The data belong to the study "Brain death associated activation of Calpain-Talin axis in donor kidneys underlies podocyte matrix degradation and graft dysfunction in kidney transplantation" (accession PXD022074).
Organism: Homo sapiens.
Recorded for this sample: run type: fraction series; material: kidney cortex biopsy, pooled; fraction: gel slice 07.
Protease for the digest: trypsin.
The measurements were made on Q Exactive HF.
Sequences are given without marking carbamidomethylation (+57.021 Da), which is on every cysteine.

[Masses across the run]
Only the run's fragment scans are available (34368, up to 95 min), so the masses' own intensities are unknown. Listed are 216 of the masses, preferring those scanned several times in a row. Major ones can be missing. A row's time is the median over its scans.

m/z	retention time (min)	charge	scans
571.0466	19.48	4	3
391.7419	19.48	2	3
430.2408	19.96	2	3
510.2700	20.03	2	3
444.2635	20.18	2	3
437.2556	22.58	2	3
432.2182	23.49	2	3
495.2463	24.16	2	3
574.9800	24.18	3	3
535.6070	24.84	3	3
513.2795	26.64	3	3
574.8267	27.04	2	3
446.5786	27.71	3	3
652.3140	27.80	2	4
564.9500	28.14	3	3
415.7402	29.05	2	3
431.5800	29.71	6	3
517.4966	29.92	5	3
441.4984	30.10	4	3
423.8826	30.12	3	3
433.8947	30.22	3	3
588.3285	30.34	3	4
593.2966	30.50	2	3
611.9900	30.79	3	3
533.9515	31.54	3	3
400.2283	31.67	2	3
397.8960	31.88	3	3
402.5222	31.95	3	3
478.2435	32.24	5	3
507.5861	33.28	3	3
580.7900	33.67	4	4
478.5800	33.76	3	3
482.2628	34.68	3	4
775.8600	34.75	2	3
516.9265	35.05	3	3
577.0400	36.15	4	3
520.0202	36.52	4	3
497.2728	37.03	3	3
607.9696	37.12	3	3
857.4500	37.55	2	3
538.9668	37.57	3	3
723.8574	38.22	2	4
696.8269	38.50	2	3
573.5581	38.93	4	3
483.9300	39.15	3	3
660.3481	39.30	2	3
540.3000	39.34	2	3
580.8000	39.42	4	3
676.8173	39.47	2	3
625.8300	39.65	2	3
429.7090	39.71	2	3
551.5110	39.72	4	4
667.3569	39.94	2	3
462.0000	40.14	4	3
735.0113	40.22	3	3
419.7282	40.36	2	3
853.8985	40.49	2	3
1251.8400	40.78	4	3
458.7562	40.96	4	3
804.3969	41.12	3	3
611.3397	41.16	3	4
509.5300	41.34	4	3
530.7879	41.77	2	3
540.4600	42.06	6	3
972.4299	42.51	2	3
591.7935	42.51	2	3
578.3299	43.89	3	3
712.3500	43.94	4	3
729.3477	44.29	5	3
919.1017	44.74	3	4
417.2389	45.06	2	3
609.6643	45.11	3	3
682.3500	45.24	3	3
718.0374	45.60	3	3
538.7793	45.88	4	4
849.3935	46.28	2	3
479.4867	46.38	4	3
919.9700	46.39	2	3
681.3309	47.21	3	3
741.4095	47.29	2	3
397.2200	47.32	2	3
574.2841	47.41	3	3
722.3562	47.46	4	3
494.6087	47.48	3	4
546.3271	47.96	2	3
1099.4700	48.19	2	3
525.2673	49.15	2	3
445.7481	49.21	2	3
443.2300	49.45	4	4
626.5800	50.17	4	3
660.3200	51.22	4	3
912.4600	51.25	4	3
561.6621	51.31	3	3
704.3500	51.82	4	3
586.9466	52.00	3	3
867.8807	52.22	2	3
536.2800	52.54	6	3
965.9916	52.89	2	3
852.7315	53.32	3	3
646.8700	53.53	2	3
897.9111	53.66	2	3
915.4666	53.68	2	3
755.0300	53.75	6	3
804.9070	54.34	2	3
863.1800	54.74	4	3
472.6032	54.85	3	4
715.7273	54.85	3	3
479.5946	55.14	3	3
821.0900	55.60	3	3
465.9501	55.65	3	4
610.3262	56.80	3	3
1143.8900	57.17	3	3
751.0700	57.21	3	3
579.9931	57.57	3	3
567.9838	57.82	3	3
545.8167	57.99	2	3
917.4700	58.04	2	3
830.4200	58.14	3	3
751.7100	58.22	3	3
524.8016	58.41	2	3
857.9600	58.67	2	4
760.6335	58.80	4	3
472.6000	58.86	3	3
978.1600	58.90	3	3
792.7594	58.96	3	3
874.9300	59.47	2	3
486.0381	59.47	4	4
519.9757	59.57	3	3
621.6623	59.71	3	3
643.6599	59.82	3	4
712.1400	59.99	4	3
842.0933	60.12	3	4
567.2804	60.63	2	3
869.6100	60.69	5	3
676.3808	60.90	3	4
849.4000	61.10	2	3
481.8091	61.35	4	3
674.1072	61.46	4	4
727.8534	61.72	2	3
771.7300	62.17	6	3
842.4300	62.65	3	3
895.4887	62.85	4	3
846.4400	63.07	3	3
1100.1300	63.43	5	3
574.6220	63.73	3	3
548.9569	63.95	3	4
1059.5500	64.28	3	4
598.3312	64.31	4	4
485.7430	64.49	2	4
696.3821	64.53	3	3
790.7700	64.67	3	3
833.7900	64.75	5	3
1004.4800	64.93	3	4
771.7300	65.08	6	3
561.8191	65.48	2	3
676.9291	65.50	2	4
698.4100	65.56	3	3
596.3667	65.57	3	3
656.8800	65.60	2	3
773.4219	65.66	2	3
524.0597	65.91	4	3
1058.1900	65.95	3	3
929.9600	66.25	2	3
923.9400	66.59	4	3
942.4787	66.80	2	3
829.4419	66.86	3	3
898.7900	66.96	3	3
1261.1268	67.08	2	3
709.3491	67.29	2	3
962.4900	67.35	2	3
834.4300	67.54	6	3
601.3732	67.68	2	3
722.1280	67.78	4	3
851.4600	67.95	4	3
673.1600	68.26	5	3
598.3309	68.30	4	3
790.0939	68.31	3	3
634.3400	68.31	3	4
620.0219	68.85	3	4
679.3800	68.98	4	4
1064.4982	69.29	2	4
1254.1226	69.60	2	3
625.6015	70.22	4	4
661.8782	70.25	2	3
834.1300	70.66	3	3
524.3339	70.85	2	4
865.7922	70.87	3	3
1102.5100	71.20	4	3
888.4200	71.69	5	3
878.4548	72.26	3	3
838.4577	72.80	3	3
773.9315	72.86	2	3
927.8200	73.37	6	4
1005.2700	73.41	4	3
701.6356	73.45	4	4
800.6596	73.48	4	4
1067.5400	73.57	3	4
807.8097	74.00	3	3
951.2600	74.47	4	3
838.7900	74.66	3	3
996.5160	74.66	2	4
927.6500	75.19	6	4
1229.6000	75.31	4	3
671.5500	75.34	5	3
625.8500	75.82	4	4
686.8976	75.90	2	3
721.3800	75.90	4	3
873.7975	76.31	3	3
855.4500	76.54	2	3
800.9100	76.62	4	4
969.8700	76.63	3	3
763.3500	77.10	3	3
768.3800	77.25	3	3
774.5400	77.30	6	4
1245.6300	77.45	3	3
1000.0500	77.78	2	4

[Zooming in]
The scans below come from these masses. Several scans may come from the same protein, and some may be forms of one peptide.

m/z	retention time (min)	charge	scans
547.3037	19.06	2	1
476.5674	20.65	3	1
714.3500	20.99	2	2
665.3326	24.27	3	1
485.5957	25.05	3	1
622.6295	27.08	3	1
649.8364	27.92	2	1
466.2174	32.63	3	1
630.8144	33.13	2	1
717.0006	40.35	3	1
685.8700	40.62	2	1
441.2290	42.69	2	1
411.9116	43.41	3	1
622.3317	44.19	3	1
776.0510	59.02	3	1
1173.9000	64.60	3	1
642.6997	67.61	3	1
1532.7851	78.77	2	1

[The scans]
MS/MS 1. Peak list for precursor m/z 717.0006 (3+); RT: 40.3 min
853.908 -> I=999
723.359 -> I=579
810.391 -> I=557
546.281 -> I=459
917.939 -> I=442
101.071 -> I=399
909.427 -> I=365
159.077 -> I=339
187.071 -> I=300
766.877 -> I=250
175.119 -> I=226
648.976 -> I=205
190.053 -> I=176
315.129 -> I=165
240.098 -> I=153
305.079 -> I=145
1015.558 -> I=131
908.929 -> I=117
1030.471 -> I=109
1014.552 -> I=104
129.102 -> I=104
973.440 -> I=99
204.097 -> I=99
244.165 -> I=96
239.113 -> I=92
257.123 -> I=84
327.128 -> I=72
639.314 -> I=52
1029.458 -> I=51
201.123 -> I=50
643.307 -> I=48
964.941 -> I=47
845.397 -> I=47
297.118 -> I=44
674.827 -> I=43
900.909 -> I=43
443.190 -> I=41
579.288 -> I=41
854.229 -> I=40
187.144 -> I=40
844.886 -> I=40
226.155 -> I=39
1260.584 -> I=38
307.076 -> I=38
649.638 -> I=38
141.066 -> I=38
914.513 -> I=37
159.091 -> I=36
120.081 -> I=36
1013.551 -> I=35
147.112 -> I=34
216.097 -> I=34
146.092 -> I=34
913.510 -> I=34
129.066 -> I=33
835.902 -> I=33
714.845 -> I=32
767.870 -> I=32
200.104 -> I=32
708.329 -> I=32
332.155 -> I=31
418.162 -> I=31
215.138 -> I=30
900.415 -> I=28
Ions assigned:
y15 2+: 853.908
y12 2+: 723.359
y14 2+: 810.391
y8 2+: 546.281
y16 2+: 917.939
Imm-Q: 101.071
y16-NH3 2+: 909.427
a2: 159.077
b2: 187.071
y13 2+: 766.877
y1: 175.119
b3: 315.129
y16-H2O 2+: 908.929
int. QQ: 257.123
y10 2+: 639.314
y15-NH3 2+: 845.397
b3-H2O: 297.118
y11 2+: 674.827
b4: 443.190
y4: 579.288
y10-NH3: 1260.584
Imm-F: 120.081
int. QS: 216.097
y12-NH3 2+: 714.845
int. AQ: 200.104
y5: 708.329
Peptide: DAQQSSSPAADNLREQFER (firm)

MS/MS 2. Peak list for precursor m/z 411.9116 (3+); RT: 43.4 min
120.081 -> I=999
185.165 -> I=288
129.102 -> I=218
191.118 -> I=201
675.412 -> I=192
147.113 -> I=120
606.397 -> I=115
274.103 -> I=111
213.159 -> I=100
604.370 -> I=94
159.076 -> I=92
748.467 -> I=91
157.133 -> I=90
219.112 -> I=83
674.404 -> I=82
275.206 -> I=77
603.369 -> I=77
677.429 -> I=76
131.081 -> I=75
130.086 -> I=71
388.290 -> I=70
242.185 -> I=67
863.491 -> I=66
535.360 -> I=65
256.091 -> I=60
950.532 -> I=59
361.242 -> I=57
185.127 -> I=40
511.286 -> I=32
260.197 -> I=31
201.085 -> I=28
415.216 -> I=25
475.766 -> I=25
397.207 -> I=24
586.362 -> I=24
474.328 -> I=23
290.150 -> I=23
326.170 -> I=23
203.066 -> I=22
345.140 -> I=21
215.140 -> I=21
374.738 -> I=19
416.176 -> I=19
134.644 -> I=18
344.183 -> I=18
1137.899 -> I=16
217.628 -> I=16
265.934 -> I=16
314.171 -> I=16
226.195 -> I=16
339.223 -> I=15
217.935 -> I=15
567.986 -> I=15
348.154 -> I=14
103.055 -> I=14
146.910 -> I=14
Ions assigned:
Imm-F: 120.081
a2: 185.165
y1-H2O: 129.102
int. AF-CO: 191.118
y1: 147.113
y5: 606.397
int. ASD: 274.103
b2: 213.159
int. AS: 159.076
y7: 748.467
int. LA-CO: 157.133
int. AF: 219.112
y2: 275.206
y6: 677.429
int. AS-CO: 131.081
y1-NH3: 130.086
y3: 388.290
int. LK: 242.185
y8: 863.491
y4: 535.360
int. ASD-H2O: 256.091
y9: 950.532
int. LA: 185.127
y10 2+: 511.286
y9 2+: 475.766
int. AAF: 290.150
int. SD: 203.066
int. ASDA: 345.140
y7 2+: 374.738
y6 2+: 339.223
Peptide: VLASDAAAFLKK (firm)

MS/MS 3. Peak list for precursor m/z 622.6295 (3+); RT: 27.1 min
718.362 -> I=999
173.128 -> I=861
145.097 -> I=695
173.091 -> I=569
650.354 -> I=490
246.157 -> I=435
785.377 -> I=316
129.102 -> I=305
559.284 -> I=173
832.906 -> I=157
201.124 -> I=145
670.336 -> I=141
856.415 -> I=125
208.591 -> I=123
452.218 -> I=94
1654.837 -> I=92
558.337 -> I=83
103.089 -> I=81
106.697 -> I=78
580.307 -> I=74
Ions assigned:
y13 2+: 718.362
a2: 145.097
b2: 173.091
y2: 246.157
y7: 785.377
y5: 559.284
y8: 856.415
int. PPQEK: 580.307
Peptide: TAEEPPQEKAPEPTDAR (good)

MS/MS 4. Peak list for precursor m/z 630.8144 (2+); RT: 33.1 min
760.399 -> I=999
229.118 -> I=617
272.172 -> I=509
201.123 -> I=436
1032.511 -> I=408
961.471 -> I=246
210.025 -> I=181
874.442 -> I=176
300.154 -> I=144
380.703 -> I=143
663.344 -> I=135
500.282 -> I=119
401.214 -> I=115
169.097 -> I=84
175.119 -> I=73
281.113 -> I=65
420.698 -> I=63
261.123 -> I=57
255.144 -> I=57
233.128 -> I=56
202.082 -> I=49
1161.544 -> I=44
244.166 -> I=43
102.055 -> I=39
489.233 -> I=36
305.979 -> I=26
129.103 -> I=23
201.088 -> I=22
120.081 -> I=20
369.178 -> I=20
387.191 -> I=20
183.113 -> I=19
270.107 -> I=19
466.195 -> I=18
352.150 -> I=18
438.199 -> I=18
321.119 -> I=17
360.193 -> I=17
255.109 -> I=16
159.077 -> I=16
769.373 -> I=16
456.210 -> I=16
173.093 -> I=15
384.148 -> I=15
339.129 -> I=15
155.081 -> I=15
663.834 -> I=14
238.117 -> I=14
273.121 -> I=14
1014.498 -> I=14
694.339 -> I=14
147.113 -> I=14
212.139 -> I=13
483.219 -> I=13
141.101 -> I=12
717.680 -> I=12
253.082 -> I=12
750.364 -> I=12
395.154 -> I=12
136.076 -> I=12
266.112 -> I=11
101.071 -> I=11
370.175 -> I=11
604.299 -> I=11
Ions assigned:
y6: 760.399
b2: 229.118
y2: 272.172
a2: 201.123
y9: 1032.511
y8: 961.471
y7: 874.442
b3: 300.154
y6 2+: 380.703
y5: 663.344
y4: 500.282
y3: 401.214
y1: 175.119
int. PY: 261.123
y2-NH3: 255.144
int. PY-CO: 233.128
int. SN: 202.082
y10: 1161.544
Imm-E: 102.055
int. PYVE: 489.233
int. EA: 201.088
b4-H2O: 369.178
b4: 387.191
int. PYV: 360.193
int. ASN-H2O: 255.109
int. AS: 159.077
int. EA-CO: 173.093
int. ASN: 273.121
y9-H2O: 1014.498
b5-H2O: 483.219
Imm-Y: 136.076
int. ASNP: 370.175
Peptide: VEASNPYVEPR (firm)

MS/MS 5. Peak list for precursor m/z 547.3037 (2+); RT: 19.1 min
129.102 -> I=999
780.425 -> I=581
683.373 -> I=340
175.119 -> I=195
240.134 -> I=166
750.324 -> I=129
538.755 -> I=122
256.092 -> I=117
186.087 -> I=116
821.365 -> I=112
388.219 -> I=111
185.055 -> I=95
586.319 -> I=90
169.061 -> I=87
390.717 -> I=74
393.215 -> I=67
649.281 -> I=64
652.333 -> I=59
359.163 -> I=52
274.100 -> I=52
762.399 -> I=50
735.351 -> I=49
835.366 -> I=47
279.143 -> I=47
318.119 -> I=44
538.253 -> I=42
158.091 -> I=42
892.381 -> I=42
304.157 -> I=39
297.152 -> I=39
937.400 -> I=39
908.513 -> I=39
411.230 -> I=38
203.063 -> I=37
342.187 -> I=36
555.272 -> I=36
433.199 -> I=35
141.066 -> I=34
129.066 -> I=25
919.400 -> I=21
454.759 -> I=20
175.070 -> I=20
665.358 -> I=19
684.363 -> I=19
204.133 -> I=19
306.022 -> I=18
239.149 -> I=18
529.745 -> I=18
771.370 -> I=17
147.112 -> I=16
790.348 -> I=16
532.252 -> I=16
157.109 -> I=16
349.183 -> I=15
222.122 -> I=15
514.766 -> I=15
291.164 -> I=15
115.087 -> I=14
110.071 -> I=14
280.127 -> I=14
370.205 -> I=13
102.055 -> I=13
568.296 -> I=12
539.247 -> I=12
Ions assigned:
y1-H2O: 129.102
y8: 780.425
y7: 683.373
b2: 186.087
y4: 388.219
y6: 586.319
b2-NH3: 169.061
y8 2+: 390.717
b8-H2O 2+: 393.215
y8-H2O: 762.399
a2: 158.091
b3-NH3: 297.152
y9: 908.513
b4: 411.230
y7 2+: 342.187
y9 2+: 454.759
y7-H2O: 665.358
y2: 204.133
y1: 147.112
y3: 291.164
y4-H2O: 370.205
y6-H2O: 568.296
Peptide: GQKPPPTPSGK (firm)

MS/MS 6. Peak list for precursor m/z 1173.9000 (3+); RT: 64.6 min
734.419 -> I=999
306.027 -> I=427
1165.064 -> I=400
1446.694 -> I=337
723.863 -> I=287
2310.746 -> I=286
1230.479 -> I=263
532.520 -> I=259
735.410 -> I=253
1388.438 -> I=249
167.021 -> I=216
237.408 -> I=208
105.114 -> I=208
Ions assigned:
y6: 734.419
y22 2+: 1165.064
y14: 1446.694
y14 2+: 723.863
Peptide: STPVSQLGSADFPEAPDPFQ(deam)PLGADSGDPFQSKK as its M+1 isotope (speculative) / STPVSQLGSADFPEAPDPFQPLGADSGDPFQSKK as its M+2 isotope (speculative)
Deamidation and a 13C precursor both add about 1 Da.

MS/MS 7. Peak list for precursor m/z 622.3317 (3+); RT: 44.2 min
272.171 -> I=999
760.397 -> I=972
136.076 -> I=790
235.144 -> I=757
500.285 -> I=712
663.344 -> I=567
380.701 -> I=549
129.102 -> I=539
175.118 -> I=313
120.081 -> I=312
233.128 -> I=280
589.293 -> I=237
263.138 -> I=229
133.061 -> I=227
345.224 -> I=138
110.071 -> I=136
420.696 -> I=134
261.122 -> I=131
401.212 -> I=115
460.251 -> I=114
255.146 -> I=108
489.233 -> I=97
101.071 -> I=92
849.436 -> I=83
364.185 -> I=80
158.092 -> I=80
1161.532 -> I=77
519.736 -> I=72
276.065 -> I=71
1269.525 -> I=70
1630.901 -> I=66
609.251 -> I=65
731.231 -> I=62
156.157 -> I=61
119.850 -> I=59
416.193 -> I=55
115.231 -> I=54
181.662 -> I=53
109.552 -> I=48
Against scan 4, this peptide measures about 604.36 Da heavier. Recurring here: that scan's y1, y2, y3, y4, y5, y6 and y6 2+.
Ions assigned:
y2: 272.171
y6: 760.397
Imm-Y: 136.076
a2: 235.144
y4: 500.285
y5: 663.344
y6 2+: 380.701
y1: 175.118
int. PY-CO: 233.128
b2: 263.138
int. PY: 261.122
y3: 401.212
y2-NH3: 255.146
int. PYVE: 489.233
b3: 364.185
y1-NH3: 158.092
Peptide: VYTLKVEASNPYVEPR (firm)

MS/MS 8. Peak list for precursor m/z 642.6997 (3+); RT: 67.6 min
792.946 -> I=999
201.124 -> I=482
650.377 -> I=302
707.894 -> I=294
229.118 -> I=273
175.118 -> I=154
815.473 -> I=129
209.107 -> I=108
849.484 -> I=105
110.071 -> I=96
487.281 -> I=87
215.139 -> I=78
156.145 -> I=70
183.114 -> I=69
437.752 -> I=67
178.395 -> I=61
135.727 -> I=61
Ions assigned:
y14 2+: 792.946
a2: 201.124
y11 2+: 650.377
y12 2+: 707.894
b2: 229.118
y1: 175.118
y15 2+: 849.484
y8 2+: 487.281
y7 2+: 437.752
Peptide: DLIGIDNLVVPGREFIR (good)

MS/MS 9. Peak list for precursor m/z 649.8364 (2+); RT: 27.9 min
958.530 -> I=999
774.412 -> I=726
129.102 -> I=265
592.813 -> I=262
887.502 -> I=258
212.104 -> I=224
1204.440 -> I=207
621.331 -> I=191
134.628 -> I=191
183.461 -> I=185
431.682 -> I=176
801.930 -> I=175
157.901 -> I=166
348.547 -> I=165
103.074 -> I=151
Ions assigned:
y8: 958.530
y6: 774.412
y10 2+: 592.813
y7: 887.502
b2: 212.104
Peptide: NPEAIEDNKLR (firm)

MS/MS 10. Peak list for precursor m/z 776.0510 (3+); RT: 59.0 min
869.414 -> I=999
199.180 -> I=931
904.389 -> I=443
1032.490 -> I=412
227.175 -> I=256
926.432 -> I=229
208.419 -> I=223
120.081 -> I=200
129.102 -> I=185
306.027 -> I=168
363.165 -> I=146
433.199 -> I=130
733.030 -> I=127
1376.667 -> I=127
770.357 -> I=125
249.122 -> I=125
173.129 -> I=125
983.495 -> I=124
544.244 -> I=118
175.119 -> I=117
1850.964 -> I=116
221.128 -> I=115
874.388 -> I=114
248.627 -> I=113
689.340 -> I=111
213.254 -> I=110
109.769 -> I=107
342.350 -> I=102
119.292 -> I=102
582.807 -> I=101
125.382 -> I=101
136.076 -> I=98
Ions assigned:
y14 2+: 869.414
a2: 199.180
y7: 904.389
y8: 1032.490
b2: 227.175
y15 2+: 926.432
Imm-F: 120.081
int. TFN: 363.165
y3: 433.199
y11: 1376.667
y12 2+: 770.357
int. TF: 249.122
y1: 175.119
int. TF-CO: 221.128
Imm-Y: 136.076
Peptide: LLTFNPTYCALKELNDEER (firm)

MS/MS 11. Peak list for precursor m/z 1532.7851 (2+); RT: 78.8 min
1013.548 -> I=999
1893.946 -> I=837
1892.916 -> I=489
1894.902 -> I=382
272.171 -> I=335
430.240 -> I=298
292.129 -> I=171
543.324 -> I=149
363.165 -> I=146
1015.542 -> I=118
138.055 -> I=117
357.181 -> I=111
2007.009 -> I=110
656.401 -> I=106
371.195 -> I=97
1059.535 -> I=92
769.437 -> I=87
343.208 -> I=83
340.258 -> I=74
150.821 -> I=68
Ions assigned:
y9: 1013.548
y16: 1892.916
y2: 272.171
y4: 430.240
b2: 292.129
y5: 543.324
b3: 363.165
y6: 656.401
b10: 1059.535
y3: 343.208
Peptide: YQALGAELNVLPFCSQFIPMEIISAPR (good)

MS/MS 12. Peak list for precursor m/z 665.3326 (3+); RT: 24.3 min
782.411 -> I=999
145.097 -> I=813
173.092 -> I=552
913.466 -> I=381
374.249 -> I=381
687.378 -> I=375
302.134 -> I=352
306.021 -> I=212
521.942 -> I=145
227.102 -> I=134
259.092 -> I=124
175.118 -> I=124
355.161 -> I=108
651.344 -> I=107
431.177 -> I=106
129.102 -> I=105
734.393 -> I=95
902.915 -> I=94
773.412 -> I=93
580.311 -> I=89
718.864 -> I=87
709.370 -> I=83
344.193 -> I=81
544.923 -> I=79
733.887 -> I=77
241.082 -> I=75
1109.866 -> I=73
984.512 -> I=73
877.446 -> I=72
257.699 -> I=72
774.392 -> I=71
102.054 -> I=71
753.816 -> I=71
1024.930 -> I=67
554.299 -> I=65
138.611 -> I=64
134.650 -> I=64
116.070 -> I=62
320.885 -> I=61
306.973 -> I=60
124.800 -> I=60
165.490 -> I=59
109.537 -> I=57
Against scan 3, this peptide measures about 128.11 Da heavier. Shared peaks include that scan's b2. Moved by the same mass, divided by the ion's charge: that scan's y5 to 687.378 (y6 here), y7 to 913.466 (y8 here), y8 to 984.512 (y9 here), y13 2+ to 782.411 (y14 2+ here).
Ions assigned:
y14 2+: 782.411
a2: 145.097
b2: 173.092
y8: 913.466
y3: 374.249
y6: 687.378
b3: 302.134
int. EP: 227.102
int. EE: 259.092
int. PQE: 355.161
int. PPQEKA: 651.344
b4: 431.177
y1-H2O: 129.102
y13 2+ M+1: 734.393
y14-H2O 2+: 773.412
int. PPQEK: 580.311
y6 2+: 344.193
y13 2+: 733.887
int. EE-H2O: 241.082
y9: 984.512
Imm-E: 102.054
Peptide: TAEEPPQEKAPEPTDARK (good)

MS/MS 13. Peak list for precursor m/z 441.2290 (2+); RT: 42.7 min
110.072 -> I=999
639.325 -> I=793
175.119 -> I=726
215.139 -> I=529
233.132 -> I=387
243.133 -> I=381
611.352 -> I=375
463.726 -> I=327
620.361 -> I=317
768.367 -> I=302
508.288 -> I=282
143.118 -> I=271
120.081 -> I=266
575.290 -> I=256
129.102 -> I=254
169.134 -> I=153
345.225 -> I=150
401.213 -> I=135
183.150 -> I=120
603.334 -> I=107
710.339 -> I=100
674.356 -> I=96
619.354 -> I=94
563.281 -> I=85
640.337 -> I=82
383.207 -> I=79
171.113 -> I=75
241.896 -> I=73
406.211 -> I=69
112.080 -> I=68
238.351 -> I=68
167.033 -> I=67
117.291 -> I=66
Ions assigned:
y5: 639.325
y1: 175.119
a2: 215.139
b2: 243.133
y6: 768.367
y4: 508.288
y3: 345.225
Peptide: LEMYGIR (good)

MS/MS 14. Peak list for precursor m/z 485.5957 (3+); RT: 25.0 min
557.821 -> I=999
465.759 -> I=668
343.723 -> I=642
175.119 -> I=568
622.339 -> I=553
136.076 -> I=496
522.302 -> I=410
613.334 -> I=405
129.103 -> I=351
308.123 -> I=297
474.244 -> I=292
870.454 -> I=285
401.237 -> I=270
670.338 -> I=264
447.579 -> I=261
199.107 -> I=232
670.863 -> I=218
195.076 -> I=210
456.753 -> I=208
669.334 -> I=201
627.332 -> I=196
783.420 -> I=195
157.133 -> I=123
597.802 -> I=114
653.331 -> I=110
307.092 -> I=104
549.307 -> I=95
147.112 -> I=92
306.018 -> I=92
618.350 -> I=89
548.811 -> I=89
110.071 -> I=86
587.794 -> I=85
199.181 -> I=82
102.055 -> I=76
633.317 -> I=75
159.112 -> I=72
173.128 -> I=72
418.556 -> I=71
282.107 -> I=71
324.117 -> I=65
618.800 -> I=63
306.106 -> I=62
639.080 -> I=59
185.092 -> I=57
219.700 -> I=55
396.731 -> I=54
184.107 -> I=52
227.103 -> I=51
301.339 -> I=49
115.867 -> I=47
Ions assigned:
y9 2+: 557.821
y7 2+: 465.759
y5 2+: 343.723
y1: 175.119
y10 2+: 622.339
y8 2+: 522.302
y10-H2O 2+: 613.334
y6 2+: 401.237
y11 3+: 447.579
int. PE-CO: 199.107
y11 2+: 670.863
b2-NH3: 195.076
y7-H2O 2+: 456.753
y9-NH3 2+: 549.307
y9-H2O 2+: 548.811
Imm-E: 102.055
b3-NH3: 324.117
a2: 184.107
int. PE: 227.103
Peptide: NPEAIEDNKLRR (firm)

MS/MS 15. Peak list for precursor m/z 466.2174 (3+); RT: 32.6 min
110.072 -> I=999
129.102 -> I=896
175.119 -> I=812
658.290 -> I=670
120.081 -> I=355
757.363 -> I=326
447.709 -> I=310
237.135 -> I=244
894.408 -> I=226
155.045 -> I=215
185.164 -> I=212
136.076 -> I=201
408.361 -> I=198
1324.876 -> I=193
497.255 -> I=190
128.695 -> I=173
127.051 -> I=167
Ions assigned:
Imm-H: 110.072
y1: 175.119
y4: 658.290
y5: 757.363
y6 2+: 447.709
int. VH: 237.135
y6: 894.408
b2-NH3: 155.045
y7 2+: 497.255
Peptide: GNTMVHVCWHR (firm)

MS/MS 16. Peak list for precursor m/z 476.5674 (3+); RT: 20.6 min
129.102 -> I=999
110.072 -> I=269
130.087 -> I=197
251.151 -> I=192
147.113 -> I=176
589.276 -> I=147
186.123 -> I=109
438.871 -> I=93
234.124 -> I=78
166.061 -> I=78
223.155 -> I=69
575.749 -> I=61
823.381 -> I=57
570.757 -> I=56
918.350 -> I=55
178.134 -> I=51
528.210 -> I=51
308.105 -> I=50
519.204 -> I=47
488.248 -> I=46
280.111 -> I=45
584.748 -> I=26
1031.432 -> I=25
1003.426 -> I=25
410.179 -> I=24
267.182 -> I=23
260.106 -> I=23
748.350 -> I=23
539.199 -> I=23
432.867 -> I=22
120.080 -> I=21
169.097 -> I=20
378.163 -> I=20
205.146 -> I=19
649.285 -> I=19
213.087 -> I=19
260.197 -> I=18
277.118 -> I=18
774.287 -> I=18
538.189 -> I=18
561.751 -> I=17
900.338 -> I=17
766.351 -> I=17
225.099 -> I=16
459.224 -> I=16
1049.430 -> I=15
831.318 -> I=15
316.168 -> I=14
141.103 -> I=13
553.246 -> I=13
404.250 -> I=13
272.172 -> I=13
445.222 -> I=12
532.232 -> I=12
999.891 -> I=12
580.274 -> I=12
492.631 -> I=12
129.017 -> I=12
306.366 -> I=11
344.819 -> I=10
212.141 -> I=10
Ions assigned:
y1-H2O: 129.102
Imm-H: 110.072
y1-NH3: 130.087
b2: 251.151
y1: 147.113
y11 2+: 589.276
y12 3+: 438.871
a2: 223.155
b11-H2O 2+: 575.749
y9 2+: 488.248
b11 2+: 584.748
y12-NH3 2+: 649.285
y2: 260.197
y4: 404.250
b10-H2O 2+: 532.232
y11-H2O 2+: 580.274
Peptide: LHSDQDRGDGSLK (good)

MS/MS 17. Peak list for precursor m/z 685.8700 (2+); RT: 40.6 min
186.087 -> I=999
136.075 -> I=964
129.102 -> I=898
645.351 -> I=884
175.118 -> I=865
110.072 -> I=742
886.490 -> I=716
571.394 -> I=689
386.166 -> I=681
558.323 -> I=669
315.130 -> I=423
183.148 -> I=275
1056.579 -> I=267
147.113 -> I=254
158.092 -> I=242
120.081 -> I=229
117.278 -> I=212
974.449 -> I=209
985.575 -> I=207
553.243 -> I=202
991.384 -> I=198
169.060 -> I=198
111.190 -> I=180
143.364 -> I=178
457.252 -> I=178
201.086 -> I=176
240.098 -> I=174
Ions assigned:
b2: 186.087
y1-H2O: 129.102
y7: 645.351
y9: 886.490
b4: 386.166
y6: 558.323
b3: 315.130
y1: 147.113
a2: 158.092
y10: 985.575
b2-NH3: 169.060
int. AE: 201.086
Peptide: NAEAVLQSPGLSGK (firm)

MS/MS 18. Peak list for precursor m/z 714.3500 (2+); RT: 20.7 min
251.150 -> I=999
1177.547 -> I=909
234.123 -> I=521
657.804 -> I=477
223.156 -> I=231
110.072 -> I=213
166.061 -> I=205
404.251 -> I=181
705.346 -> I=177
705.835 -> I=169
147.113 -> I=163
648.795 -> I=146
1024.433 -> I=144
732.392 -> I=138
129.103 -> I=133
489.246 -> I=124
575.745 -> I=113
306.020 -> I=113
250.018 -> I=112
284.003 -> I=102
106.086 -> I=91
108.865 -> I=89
Same neutral mass as scan 16, at another charge and at about the same time. Recurring here: that scan's b2, y1 and y4.
Ions assigned:
b2: 251.150
y11: 1177.547
y12 2+: 657.804
a2: 223.156
Imm-H: 110.072
y4: 404.251
parent-H2O 2+: 705.346
parent-NH3 2+: 705.835
y1: 147.113
y12-H2O 2+: 648.795
b9: 1024.433
y7: 732.392
y1-H2O: 129.103
b11-H2O 2+: 575.745
Peptide: LHSDQDRGDGSLK (good)

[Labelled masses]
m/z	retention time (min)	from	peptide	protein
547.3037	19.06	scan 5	GQKPPPTPSGK	FARP1
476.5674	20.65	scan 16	LHSDQDRGDGSLK	CDH6
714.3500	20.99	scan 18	LHSDQDRGDGSLK	CDH6
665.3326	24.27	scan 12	TAEEPPQEKAPEPTDARK	HTATSF1
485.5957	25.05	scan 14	NPEAIEDNKLRR	CDH6
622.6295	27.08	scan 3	TAEEPPQEKAPEPTDAR	HTATSF1
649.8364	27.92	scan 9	NPEAIEDNKLR	CDH6
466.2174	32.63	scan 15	GNTMVHVCWHR	FARP1
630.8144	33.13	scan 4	VEASNPYVEPR	CDH6
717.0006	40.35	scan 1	DAQQSSSPAADNLREQFER	UBE4A
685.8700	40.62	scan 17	NAEAVLQSPGLSGK	FLII
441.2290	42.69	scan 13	LEMYGIR	FARP1 (or a close relative)
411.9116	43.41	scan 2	VLASDAAAFLKK	EPS15
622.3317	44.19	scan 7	VYTLKVEASNPYVEPR	CDH6
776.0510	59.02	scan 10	LLTFNPTYCALKELNDEER	UBE4A
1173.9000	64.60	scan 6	STPVSQLGSADFPEAPDPFQ(deam)PLGADSGDPFQSKK as its M+1 isotope (only a guess)	EPS15L1, if the peptide is right
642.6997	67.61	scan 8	DLIGIDNLVVPGREFIR	FARP1
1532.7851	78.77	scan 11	YQALGAELNVLPFCSQFIPMEIISAPR	ALDH1L1

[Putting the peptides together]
- Scans 1 and 10: 2 peptides of Ubiquitin conjugation factor E4 A (UBE4A, Q14139). These scans cover residues 457-475 and 545-563 of its 1066 residues.
- Scans 3 and 12: 2 peptides of 17S U2 SnRNP complex component HTATSF1 (HTATSF1, O43719). These scans cover residues 96-113 of its 755 residues.
- Scans 4, 7, 9, 14, 16 and 18: 5 peptides of Cadherin-6 (CDH6, P55285). These scans cover residues 77-89, 342-357 and 679-690 of its 790 residues.
- Scans 5, 8, 13 and 15: 4 peptides of FERM, ARHGEF and pleckstrin domain-containing protein 1 (FARP1, Q9Y4F1). These scans cover residues 28-38, 222-228, 746-762 and 908-918 of its 1045 residues. 1 of the peptides could also come from a close relative.